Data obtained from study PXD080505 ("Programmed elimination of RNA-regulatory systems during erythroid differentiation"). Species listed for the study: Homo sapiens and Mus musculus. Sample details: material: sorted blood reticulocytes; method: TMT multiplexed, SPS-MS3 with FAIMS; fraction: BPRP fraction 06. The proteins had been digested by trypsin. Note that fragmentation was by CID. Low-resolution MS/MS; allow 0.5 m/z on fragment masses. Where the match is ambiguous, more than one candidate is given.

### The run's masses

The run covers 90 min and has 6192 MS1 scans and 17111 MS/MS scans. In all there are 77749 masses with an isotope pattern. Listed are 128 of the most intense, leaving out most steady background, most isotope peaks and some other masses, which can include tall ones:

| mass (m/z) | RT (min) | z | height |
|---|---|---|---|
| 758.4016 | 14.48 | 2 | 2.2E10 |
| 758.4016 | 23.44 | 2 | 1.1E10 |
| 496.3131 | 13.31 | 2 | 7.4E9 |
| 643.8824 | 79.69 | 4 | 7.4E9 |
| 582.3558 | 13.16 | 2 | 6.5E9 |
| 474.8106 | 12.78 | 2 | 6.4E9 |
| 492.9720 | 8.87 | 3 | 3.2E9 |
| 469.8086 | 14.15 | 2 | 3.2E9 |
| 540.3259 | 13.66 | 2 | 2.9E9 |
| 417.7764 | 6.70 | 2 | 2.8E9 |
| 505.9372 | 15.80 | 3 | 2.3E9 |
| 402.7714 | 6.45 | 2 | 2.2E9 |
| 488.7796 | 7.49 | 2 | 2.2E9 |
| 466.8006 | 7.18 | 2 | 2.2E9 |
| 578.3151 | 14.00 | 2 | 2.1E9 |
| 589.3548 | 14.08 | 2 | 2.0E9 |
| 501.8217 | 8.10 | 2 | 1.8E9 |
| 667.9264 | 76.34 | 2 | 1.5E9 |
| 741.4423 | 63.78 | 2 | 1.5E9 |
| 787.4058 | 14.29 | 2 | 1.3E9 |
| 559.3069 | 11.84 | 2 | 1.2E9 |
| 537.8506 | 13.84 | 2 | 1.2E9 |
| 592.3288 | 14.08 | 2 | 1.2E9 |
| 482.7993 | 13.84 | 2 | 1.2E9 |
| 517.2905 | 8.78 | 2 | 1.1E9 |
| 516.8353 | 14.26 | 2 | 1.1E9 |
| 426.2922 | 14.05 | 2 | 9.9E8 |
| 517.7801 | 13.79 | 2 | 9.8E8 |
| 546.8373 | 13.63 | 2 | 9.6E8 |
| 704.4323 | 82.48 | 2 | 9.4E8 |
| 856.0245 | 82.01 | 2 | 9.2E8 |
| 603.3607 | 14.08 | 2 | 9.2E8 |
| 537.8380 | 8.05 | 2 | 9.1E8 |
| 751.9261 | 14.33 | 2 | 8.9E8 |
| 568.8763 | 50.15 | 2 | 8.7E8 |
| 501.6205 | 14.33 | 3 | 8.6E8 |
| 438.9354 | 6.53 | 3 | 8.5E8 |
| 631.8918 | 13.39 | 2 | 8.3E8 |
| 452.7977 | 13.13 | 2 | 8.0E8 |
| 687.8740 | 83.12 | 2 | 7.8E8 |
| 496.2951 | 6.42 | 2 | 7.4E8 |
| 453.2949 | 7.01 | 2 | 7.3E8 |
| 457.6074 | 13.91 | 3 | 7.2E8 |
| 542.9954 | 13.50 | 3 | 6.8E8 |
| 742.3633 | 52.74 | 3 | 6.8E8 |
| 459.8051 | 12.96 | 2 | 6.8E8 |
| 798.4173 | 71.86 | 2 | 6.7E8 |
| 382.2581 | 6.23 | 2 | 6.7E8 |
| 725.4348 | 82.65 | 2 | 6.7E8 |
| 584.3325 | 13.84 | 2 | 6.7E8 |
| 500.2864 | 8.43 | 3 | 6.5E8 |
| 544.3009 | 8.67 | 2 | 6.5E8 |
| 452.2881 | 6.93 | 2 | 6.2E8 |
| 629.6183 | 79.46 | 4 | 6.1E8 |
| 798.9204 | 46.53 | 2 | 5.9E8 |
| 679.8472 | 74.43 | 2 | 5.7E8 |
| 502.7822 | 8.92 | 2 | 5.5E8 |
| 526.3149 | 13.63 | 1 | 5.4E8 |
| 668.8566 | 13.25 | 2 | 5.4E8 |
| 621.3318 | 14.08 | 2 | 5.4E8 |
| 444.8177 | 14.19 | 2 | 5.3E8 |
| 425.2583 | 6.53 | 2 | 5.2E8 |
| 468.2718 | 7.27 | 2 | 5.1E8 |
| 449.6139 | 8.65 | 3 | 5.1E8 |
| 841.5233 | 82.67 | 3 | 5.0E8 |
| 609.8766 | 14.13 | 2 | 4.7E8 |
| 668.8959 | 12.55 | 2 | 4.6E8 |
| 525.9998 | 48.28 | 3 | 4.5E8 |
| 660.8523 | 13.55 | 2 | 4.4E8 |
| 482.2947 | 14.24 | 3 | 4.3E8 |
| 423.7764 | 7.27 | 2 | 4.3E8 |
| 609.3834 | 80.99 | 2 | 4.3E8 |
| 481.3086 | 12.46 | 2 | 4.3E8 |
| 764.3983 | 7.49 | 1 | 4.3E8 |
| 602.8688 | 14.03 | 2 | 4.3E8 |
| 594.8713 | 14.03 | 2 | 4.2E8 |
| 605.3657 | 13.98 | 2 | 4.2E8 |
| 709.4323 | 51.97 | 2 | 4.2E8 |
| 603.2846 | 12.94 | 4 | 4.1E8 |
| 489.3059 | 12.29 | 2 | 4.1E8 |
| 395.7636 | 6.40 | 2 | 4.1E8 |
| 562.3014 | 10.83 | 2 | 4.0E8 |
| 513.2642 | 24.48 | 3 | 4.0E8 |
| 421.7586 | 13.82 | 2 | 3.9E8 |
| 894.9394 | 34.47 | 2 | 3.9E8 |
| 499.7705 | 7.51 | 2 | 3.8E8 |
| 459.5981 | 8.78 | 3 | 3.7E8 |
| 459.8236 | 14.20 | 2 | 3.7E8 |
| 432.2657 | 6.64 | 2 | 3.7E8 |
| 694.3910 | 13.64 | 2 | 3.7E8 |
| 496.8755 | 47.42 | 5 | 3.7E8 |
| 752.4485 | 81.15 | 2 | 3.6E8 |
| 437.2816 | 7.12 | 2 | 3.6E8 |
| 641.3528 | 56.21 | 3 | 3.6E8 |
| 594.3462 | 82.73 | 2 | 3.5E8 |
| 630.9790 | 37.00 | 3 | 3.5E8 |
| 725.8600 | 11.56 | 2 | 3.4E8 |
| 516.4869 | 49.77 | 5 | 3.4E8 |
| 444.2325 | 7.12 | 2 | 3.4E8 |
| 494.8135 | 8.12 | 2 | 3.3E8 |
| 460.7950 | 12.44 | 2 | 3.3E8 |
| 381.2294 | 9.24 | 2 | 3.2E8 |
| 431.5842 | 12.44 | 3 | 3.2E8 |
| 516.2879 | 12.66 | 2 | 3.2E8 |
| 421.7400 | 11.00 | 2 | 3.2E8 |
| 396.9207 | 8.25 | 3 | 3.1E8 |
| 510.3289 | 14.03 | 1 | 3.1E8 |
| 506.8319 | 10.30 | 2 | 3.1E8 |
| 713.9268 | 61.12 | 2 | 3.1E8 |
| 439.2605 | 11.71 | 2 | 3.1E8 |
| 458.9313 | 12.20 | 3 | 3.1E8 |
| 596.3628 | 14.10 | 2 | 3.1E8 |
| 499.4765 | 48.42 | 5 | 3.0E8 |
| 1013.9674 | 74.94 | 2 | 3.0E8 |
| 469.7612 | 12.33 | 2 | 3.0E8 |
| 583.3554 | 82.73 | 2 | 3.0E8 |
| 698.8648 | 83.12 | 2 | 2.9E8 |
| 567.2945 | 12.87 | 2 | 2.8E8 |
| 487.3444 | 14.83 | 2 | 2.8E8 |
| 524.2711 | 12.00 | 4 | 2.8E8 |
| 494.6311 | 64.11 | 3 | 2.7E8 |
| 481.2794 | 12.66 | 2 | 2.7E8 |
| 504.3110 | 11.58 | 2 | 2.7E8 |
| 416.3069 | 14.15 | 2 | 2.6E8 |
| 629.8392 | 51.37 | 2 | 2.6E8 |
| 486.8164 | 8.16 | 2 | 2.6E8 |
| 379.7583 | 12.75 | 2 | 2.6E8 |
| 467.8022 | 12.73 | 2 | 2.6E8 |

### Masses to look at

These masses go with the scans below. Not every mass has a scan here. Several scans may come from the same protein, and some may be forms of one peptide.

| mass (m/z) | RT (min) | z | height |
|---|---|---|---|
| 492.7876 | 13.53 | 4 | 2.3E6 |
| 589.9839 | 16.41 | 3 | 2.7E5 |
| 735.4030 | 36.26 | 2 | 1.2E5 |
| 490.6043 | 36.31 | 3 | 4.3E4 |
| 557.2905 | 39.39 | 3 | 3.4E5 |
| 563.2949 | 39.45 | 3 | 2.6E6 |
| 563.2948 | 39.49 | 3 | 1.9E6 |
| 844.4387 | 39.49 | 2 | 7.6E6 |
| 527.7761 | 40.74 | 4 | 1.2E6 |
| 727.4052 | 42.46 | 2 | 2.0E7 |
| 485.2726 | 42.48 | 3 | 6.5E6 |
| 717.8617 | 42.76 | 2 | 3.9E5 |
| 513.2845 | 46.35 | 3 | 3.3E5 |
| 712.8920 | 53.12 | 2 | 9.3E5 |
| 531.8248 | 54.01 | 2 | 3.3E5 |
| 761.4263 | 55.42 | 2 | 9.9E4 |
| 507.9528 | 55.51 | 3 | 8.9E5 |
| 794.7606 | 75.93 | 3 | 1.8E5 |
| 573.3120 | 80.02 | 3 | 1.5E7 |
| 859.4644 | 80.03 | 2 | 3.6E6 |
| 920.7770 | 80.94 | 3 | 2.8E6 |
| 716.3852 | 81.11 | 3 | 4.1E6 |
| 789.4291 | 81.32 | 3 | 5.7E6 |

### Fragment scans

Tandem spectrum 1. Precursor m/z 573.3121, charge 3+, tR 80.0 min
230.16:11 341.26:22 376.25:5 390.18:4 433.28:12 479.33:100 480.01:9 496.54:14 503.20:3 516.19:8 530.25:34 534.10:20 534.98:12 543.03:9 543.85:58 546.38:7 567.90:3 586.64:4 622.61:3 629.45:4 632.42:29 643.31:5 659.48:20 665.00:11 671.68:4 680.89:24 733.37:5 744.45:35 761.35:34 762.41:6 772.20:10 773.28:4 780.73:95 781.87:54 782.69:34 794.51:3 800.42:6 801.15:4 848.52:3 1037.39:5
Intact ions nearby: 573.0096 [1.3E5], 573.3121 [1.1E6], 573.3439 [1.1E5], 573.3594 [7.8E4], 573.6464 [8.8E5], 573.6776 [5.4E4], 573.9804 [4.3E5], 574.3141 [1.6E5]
Assigned peaks: 376.25 = y1, 433.28 = y2, 546.38 = y3, 659.48 = y4, 479.33 = y6^2, 543.85 = y7^2, 665.00 = y9^2, 390.18 = b1, 503.20 = b2, 632.42 = b3, 761.35 = b4, 530.25 = b6^2, 643.31 = b8^2, 733.37 = a4, 762.41 = b4 M+1
Plausible peptides:
  (+229.16)-C(+57.02)LEEFELLGK(+229.16) with a sodium ion in place of a proton (+21.982 Da); the site is not settled: 0.90
Source protein: Eukaryotic translation initiation factor 3 subunit C (Eif3c, Q8R1B4) (or a close relative)

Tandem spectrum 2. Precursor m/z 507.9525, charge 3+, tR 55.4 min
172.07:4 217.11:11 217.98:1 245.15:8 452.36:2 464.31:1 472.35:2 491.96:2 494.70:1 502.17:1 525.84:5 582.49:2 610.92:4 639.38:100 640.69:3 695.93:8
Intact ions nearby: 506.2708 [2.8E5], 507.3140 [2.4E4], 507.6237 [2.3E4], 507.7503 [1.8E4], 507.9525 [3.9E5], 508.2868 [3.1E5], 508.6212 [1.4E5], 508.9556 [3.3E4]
Assigned peaks: 525.84 = y6^2, 582.49 = y7^2, 610.92 = y8^2, 639.38 = y9^2, 695.93 = y10^2, 245.15 = b2, 472.35 = b5, 217.11 = a2
Plausible peptides:
  MIGGLFIYNHK(+229.16): 0.99
Source protein: AP-2 complex subunit mu (Ap2m1, P84091)

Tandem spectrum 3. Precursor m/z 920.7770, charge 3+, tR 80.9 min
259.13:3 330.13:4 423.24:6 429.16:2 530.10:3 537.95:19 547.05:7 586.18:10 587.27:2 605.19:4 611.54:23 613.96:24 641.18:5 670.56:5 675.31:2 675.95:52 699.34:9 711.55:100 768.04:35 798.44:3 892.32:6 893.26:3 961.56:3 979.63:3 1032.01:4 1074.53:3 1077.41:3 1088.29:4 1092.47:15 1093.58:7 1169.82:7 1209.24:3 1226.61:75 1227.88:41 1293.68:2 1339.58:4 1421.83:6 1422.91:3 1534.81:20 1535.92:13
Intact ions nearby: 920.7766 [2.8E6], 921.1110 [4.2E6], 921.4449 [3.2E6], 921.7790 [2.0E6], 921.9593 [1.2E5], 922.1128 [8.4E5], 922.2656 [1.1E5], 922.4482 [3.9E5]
Assigned peaks: 423.24 = y3, 586.18 = y4, 699.34 = y5, 798.44 = y6, 1226.61 = y10, 613.96 = y10^2, 1339.58 = y11, 670.56 = y11^2, 892.32 = b5, 979.63 = b6, 1092.47 = b7, 611.54 = b8^2, 675.95 = b9^2, 1421.83 = b10, 711.55 = b10^2, 1534.81 = b11, 768.04 = b11^2, 1088.29 = b17^2, 1169.82 = b18^2, 1293.68 = b20^2, 259.13 = y2-17, 961.56 = b6-18, 1074.53 = b7-18, 537.95 = b7-18^2, 330.13 = a1, 587.27 = y4 M+1, 893.26 = b5 M+1, 1093.58 = b7 M+1, 1422.91 = b10 M+1, 1535.92 = b11 M+1
Plausible peptides:
  (+229.16)-QEEFESIEEALPDTDVLYM(+15.99)TR: 0.90
Source protein: Multifunctional protein CAD (Cad, B2RQC6)

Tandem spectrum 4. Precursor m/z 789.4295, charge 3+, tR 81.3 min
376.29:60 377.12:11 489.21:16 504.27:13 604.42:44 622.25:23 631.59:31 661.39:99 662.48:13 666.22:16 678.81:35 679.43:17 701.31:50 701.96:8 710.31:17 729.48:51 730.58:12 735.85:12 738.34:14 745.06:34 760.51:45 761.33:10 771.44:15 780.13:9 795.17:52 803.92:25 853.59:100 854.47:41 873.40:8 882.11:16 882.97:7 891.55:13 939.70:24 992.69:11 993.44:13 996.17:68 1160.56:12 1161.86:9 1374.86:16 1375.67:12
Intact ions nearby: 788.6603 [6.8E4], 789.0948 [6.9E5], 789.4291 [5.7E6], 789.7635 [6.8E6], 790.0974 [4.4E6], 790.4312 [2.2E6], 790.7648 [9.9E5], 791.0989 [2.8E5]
Assigned peaks: 376.29 = y1, 604.42 = y3, 661.39 = y4, 760.51 = y5, 891.55 = y6, 992.69 = y7, 1160.56 = b9, 631.59 = b10^2, 1374.86 = b11, 738.34 = b12^2, 803.92 = b13^2, 853.59 = b14^2, 882.11 = b15^2, 939.70 = b16^2, 996.17 = b17^2, 622.25 = b10-18^2, 678.81 = b11-18^2, 729.48 = b12-18^2, 795.17 = b13-18^2, 377.12 = y1 M+1, 662.48 = y4 M+1, 761.33 = y5 M+1, 1375.67 = b11 M+1
Plausible peptides:
  (+229.16)-EELGTVNGMTITMVGDLK(+229.16): 0.99
Source protein: Multifunctional protein CAD (Cad, B2RQC6)

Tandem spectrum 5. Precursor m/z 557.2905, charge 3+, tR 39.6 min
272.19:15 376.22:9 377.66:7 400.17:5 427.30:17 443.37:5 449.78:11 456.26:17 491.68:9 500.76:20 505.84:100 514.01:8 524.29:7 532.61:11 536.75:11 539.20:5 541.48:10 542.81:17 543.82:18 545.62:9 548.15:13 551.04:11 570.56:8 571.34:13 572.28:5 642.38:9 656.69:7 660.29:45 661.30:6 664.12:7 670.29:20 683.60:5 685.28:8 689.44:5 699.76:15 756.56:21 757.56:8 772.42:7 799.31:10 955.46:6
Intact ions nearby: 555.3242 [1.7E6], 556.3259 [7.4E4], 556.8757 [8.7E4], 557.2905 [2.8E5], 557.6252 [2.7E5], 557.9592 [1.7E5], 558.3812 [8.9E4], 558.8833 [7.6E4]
Assigned peaks: 272.19 = y2, 456.26 = y4, 571.34 = y5, 670.29 = y6, 799.31 = y7, 400.17 = y7^2, 449.78 = y8^2, 443.37 = b2, 685.28 = b4, 772.42 = b5, 500.76 = b7^2, 642.38 = b10^2, 699.76 = b11^2, 427.30 = b6-18^2, 541.48 = b8-18^2 or y10-17^2
Plausible peptides:
  (+229.16)-VNEISVEVDS(-18.01)DPR: 0.60
  (+229.16)-VNEISVEVDSD(-18.01)PR: 0.20
  (+229.16)-VNEISVEVD(-18.01)SDPR: 0.05
Same sequence; the site is what is uncertain.
Source protein: Multifunctional protein CAD (Cad, B2RQC6)

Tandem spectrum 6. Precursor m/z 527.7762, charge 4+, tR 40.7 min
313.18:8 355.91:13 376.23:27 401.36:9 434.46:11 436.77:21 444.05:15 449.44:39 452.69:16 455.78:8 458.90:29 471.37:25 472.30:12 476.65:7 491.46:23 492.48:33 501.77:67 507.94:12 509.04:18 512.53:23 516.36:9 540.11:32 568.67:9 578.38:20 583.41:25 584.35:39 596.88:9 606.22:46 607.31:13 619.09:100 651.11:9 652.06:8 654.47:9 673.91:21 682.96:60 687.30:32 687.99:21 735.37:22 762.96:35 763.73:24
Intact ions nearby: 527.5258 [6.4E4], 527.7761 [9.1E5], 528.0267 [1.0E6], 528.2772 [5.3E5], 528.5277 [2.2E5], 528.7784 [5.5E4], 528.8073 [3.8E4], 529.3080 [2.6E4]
Assigned peaks: none
Plausible peptides: unassigned

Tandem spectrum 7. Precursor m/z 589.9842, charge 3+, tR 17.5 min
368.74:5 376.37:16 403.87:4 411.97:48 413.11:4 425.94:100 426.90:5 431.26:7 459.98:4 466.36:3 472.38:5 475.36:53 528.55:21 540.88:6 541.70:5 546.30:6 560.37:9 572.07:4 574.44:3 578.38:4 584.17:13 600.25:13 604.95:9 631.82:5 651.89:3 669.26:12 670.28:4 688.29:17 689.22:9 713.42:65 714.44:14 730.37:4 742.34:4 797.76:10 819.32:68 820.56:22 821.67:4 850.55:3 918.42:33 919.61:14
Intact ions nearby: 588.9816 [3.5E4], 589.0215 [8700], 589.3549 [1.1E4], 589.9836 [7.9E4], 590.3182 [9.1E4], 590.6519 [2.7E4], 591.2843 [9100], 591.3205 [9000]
Assigned peaks: 431.26 = y3, 560.37 = y4, 688.29 = y5, 819.32 = y6, 918.42 = y7, 528.55 = y8^2, 472.38 = b2, 600.25 = b3, 850.55 = b5, 425.94 = b5^2, 475.36 = b6^2, 540.88 = b7^2, 604.95 = b8^2, 669.26 = b9^2, 797.76 = b11^2, 466.36 = b6-18^2, 713.42 = b4 or y11^2, 584.17 = precursor-18^3, 689.22 = y5 M+1, 919.61 = y7 M+1
Plausible peptides:
  (+229.16)-LEQLHVMQEQQR: 0.99
Source protein: SCY1-like protein 2 (Scyl2, Q8CFE4)

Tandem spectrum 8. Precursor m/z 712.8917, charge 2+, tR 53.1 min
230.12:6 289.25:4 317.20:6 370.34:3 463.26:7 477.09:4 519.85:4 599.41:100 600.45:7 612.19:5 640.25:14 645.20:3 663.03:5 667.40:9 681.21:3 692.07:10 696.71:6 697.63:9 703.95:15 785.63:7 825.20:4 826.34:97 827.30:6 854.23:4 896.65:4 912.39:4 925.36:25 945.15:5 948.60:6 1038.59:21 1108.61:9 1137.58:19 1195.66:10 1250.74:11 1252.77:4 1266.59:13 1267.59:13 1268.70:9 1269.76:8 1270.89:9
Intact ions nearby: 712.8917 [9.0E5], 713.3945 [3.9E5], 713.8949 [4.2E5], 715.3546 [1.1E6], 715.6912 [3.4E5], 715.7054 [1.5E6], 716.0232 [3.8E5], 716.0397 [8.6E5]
Assigned peaks: 599.41 = y5, 785.63 = y7, 948.60 = y8, 1108.61 = y9, 317.20 = b1, 477.09 = b2, 640.25 = b3, 826.34 = b5, 925.36 = b6, 1038.59 = b7, 1137.58 = b8, 1250.74 = b9, 370.34 = y3-17, 289.25 = a1, 612.19 = a3, 703.95 = precursor-18^2, 600.45 = y5 M+1, 827.30 = b5 M+1
Plausible peptides:
  (+229.16)-SC(+57.02)YADVIVLR: 0.99
Source protein: Multifunctional protein CAD (Cad, B2RQC6)

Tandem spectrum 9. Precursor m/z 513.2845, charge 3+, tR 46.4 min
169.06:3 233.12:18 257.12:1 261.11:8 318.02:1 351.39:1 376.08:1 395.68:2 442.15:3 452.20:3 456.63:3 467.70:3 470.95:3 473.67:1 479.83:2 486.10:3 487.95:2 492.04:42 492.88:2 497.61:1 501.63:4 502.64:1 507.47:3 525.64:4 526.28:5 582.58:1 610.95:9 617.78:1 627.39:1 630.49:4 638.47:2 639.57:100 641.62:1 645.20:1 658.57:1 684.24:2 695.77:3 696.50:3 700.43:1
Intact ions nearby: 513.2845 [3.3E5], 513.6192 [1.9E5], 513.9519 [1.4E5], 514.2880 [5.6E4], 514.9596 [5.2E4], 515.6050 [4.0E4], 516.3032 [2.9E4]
Compared with scan 2, the neutral mass is about 16.00 Da heavier. The peaks in common include that scan's y8^2 and y9^2. Shifted by that mass: that scan's b2 to 261.11.
Assigned peaks: 452.20 = y5^2, 610.95 = y8^2, 639.57 = y9^2, 261.11 = b2, 233.12 = a2, 507.47 = precursor-18^3
Plausible peptides:
  M(+15.99)IGGLFIYNHK(+229.16): 0.99
Source protein: AP-2 complex subunit mu (Ap2m1, P84091)

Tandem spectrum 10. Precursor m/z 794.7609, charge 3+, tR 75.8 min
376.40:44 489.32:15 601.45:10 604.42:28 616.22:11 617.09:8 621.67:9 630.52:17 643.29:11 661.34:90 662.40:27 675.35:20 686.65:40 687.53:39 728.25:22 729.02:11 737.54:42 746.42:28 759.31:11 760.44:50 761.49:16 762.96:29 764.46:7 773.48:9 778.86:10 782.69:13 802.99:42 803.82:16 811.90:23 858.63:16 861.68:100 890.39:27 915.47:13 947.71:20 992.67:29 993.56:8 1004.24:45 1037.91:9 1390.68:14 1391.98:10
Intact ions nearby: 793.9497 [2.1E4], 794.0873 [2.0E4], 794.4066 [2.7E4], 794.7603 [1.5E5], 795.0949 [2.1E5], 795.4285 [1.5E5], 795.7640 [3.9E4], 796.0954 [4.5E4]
Against scan 4, the neutral mass is about 15.99 Da heavier. Shared peaks include scan 4's y1, y3, y4, y5 and y7. Shifted by that mass, divided by the ion's charge: scan 4's b11 to 1390.68, b12^2 to 746.42, b13^2 to 811.90, b14^2 to 861.68, b15^2 to 890.39.
Assigned peaks: 376.40 = y1, 489.32 = y2, 604.42 = y3, 661.34 = y4, 760.44 = y5, 992.67 = y7, 762.96 = y12^2, 601.45 = b3, 759.31 = b5, 858.63 = b6, 1390.68 = b11, 746.42 = b12^2, 811.90 = b13^2, 861.68 = b14^2, 890.39 = b15^2, 947.71 = b16^2, 1004.24 = b17^2, 643.29 = y4-18, 737.54 = b12-18^2, 802.99 = b13-18^2, 662.40 = y4 M+1, 761.49 = y5 M+1, 993.56 = y7 M+1
Plausible peptides:
  (+229.16)-EELGTVNGM(+15.99)TITMVGDLK(+229.16): 0.98
Source protein: Multifunctional protein CAD (Cad, B2RQC6)

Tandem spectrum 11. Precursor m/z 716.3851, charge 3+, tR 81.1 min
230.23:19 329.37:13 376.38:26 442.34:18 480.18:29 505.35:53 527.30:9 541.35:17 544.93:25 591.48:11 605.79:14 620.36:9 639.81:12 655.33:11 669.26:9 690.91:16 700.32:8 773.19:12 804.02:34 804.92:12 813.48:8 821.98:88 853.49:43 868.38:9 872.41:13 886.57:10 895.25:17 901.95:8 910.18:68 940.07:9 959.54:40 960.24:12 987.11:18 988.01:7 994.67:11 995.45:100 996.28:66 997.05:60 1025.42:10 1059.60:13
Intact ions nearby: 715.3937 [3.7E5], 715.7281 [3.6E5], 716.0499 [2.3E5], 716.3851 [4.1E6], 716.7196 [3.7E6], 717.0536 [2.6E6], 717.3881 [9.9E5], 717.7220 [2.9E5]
Assigned peaks: none
Plausible peptides: unassigned

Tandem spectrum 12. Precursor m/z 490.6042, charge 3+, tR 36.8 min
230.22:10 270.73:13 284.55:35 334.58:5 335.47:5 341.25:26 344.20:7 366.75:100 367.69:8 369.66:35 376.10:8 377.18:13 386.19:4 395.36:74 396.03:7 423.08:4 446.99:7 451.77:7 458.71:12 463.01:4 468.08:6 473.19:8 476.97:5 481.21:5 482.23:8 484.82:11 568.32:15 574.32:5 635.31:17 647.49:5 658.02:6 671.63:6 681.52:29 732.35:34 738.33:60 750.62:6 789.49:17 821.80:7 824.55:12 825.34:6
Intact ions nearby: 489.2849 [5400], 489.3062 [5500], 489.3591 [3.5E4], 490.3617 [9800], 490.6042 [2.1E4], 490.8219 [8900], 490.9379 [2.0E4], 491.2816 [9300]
Assigned peaks: 635.31 = y5, 732.35 = y6, 366.75 = y6^2, 789.49 = y7, 395.36 = y7^2, 451.77 = y8^2, 568.32 = b3, 681.52 = b4, 341.25 = b4^2, 738.33 = b5, 369.66 = b5^2, 484.82 = precursor-18^3
Plausible peptides:
  (+229.16)-QPLLGPPESM(+15.99)R: 0.90
Source protein: Eukaryotic translation initiation factor 3 subunit C (Eif3c, Q8R1B4) (or a close relative)

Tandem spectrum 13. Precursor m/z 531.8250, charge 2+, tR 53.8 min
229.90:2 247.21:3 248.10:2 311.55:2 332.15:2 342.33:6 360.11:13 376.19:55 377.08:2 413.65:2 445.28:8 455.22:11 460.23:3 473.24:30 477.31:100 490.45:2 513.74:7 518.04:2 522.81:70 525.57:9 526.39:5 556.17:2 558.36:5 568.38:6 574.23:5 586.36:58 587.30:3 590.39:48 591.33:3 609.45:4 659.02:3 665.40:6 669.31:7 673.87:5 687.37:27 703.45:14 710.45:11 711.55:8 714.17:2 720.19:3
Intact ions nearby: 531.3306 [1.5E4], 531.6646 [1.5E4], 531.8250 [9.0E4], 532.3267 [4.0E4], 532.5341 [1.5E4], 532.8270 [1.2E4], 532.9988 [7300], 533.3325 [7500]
Assigned peaks: 376.19 = y1, 477.31 = y2, 590.39 = y3, 703.45 = y4, 247.21 = b2, 360.11 = b3, 473.24 = b4, 586.36 = b5, 687.37 = b6, 460.23 = y2-17, 455.22 = b4-18, 568.38 = b5-18, 669.31 = b6-18, 332.15 = a3, 445.28 = a4, 558.36 = a5, 522.81 = precursor-18^2, 377.08 = y1 M+1, 587.30 = b5 M+1, 591.33 = y3 M+1
Plausible peptides:
  MDLLLTK(+229.16): 0.99
Source protein: SCY1-like protein 2 (Scyl2, Q8CFE4)

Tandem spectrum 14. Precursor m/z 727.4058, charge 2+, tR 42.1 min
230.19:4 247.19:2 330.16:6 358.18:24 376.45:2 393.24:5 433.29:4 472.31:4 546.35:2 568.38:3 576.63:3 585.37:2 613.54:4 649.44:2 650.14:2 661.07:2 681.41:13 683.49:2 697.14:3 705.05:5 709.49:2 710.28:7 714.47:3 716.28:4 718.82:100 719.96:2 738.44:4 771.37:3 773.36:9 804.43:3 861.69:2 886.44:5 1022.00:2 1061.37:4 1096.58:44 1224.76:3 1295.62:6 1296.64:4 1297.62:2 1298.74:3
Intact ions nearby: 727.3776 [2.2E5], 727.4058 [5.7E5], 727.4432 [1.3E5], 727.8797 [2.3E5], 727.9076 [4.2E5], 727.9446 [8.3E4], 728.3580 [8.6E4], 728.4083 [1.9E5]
Compared with scan 12, this peptide measures about 15.99 Da lighter. Recurring here: that scan's b3, b4 and b5. Shifted by that mass: scan 12's y6 to 716.28, y7 to 773.36.
Assigned peaks: 393.24 = y3, 716.28 = y6, 773.36 = y7, 886.44 = y8, 1096.58 = y10, 358.18 = b1, 568.38 = b3, 681.41 = b4, 738.44 = b5, 330.16 = a1, 718.82 = precursor-18^2
Plausible peptides:
  (+229.16)-QPLLGPPESMR: 0.98
Source protein: Eukaryotic translation initiation factor 3 subunit C (Eif3c, Q8R1B4) (or a close relative)

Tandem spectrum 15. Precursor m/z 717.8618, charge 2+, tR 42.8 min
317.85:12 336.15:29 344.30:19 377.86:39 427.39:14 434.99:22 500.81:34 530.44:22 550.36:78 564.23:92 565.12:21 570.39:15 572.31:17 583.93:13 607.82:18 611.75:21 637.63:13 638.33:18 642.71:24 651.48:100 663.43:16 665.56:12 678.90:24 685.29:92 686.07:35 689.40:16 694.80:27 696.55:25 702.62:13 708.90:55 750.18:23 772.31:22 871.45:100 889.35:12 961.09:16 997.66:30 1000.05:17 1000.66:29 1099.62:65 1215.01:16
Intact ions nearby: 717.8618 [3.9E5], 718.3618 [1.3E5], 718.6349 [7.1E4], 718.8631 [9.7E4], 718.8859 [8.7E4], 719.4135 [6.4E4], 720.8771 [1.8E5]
Assigned peaks: 336.15 = y3, 434.99 = y4, 564.23 = y5, 663.43 = y6, 750.18 = y7, 572.31 = b3, 685.29 = b4, 772.31 = b5, 871.45 = b6, 1000.66 = b7, 1099.62 = b8, 708.90 = precursor-18^2, 565.12 = y5 M+1
Plausible peptides:
  (+229.16)-VNEISVEVDSD: 0.99
Source protein: Multifunctional protein CAD (Cad, B2RQC6)

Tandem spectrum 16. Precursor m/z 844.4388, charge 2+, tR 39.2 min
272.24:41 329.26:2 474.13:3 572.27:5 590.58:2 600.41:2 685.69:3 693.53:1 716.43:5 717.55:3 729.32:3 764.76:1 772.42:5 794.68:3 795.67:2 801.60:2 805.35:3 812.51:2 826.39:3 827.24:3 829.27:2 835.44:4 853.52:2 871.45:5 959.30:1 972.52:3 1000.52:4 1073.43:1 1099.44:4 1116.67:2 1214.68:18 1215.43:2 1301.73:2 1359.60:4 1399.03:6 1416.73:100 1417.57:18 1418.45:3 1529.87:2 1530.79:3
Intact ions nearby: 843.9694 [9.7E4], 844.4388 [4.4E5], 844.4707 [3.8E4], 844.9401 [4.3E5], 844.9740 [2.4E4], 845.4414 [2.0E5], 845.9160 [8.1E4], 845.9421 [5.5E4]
Compared with scan 15, this peptide measures about 253.15 Da heavier. Shared peaks include scan 15's b5, b6 and b7.
Assigned peaks: 272.24 = y2, 474.13 = y4, 1359.60 = y12, 329.26 = b1, 772.42 = b5, 871.45 = b6, 1000.52 = b7, 1214.68 = b9, 1301.73 = b10, 1416.73 = b11, 853.52 = b6-18, 972.52 = a7, 835.44 = precursor-18^2, 1417.57 = b11 M+1
Plausible peptides:
  (+229.16)-VNEISVEVDSDPR: 0.99
Source protein: Multifunctional protein CAD (Cad, B2RQC6)

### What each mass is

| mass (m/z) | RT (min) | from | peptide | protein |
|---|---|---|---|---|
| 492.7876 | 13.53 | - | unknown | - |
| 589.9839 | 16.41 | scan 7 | (+229.16)-LEQLHVMQEQQR | Scyl2 |
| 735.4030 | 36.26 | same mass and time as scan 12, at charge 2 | (+229.16)-QPLLGPPESM(+15.99)R | Eif3c (or a close relative) |
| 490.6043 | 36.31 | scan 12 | (+229.16)-QPLLGPPESM(+15.99)R | Eif3c (or a close relative) |
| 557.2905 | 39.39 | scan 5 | (+229.16)-VNEISVEVDS(-18.01)DPR (site uncertain) | Cad |
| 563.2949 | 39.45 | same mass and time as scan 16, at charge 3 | (+229.16)-VNEISVEVDSDPR | Cad |
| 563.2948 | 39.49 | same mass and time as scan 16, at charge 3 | (+229.16)-VNEISVEVDSDPR | Cad |
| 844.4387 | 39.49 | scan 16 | (+229.16)-VNEISVEVDSDPR | Cad |
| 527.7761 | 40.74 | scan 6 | unknown | - |
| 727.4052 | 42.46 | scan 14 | (+229.16)-QPLLGPPESMR | Eif3c (or a close relative) |
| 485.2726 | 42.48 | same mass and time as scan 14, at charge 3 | (+229.16)-QPLLGPPESMR | Eif3c (or a close relative) |
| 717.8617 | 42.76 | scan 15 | (+229.16)-VNEISVEVDSD | Cad |
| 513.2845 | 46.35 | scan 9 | M(+15.99)IGGLFIYNHK(+229.16) | Ap2m1 |
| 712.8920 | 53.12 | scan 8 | (+229.16)-SC(+57.02)YADVIVLR | Cad |
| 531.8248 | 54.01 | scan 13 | MDLLLTK(+229.16) | Scyl2 |
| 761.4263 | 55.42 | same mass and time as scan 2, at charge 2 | MIGGLFIYNHK(+229.16) | Ap2m1 |
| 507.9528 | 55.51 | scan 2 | MIGGLFIYNHK(+229.16) | Ap2m1 |
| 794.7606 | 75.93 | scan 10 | (+229.16)-EELGTVNGM(+15.99)TITMVGDLK(+229.16) | Cad |
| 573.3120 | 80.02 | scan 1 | (+229.16)-C(+57.02)LEEFELLGK(+229.16) + a sodium ion in place of a proton (+21.982 Da) (site open) | Eif3c (or a close relative) |
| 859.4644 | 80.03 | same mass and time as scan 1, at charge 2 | (+229.16)-C(+57.02)LEEFELLGK(+229.16), carrying a sodium ion in place of a proton (+21.982 Da) at an undetermined site | Eif3c (or a close relative) |
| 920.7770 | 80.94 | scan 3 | (+229.16)-QEEFESIEEALPDTDVLYM(+15.99)TR | Cad |
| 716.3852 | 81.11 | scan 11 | unknown | - |
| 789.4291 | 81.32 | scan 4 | (+229.16)-EELGTVNGMTITMVGDLK(+229.16) | Cad |

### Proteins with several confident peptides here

- Scans 1, 12 and 14: 2 peptides of Eukaryotic translation initiation factor 3 subunit C (Eif3c, Q8R1B4). These scans cover residues 79-88 and 722-732 of its 911 residues. Each could also come from a close relative.
- Scans 3, 4, 5, 8, 10, 15 and 16: 5 peptides of Multifunctional protein CAD (Cad, B2RQC6). These scans cover residues 2015-2024, 2065-2082, 2126-2146 and 2188-2200 of its 2225 residues.
- Scans 7 and 13: 2 peptides of SCY1-like protein 2 (Scyl2, Q8CFE4). These scans cover residues 433-439 and 610-621 of its 930 residues.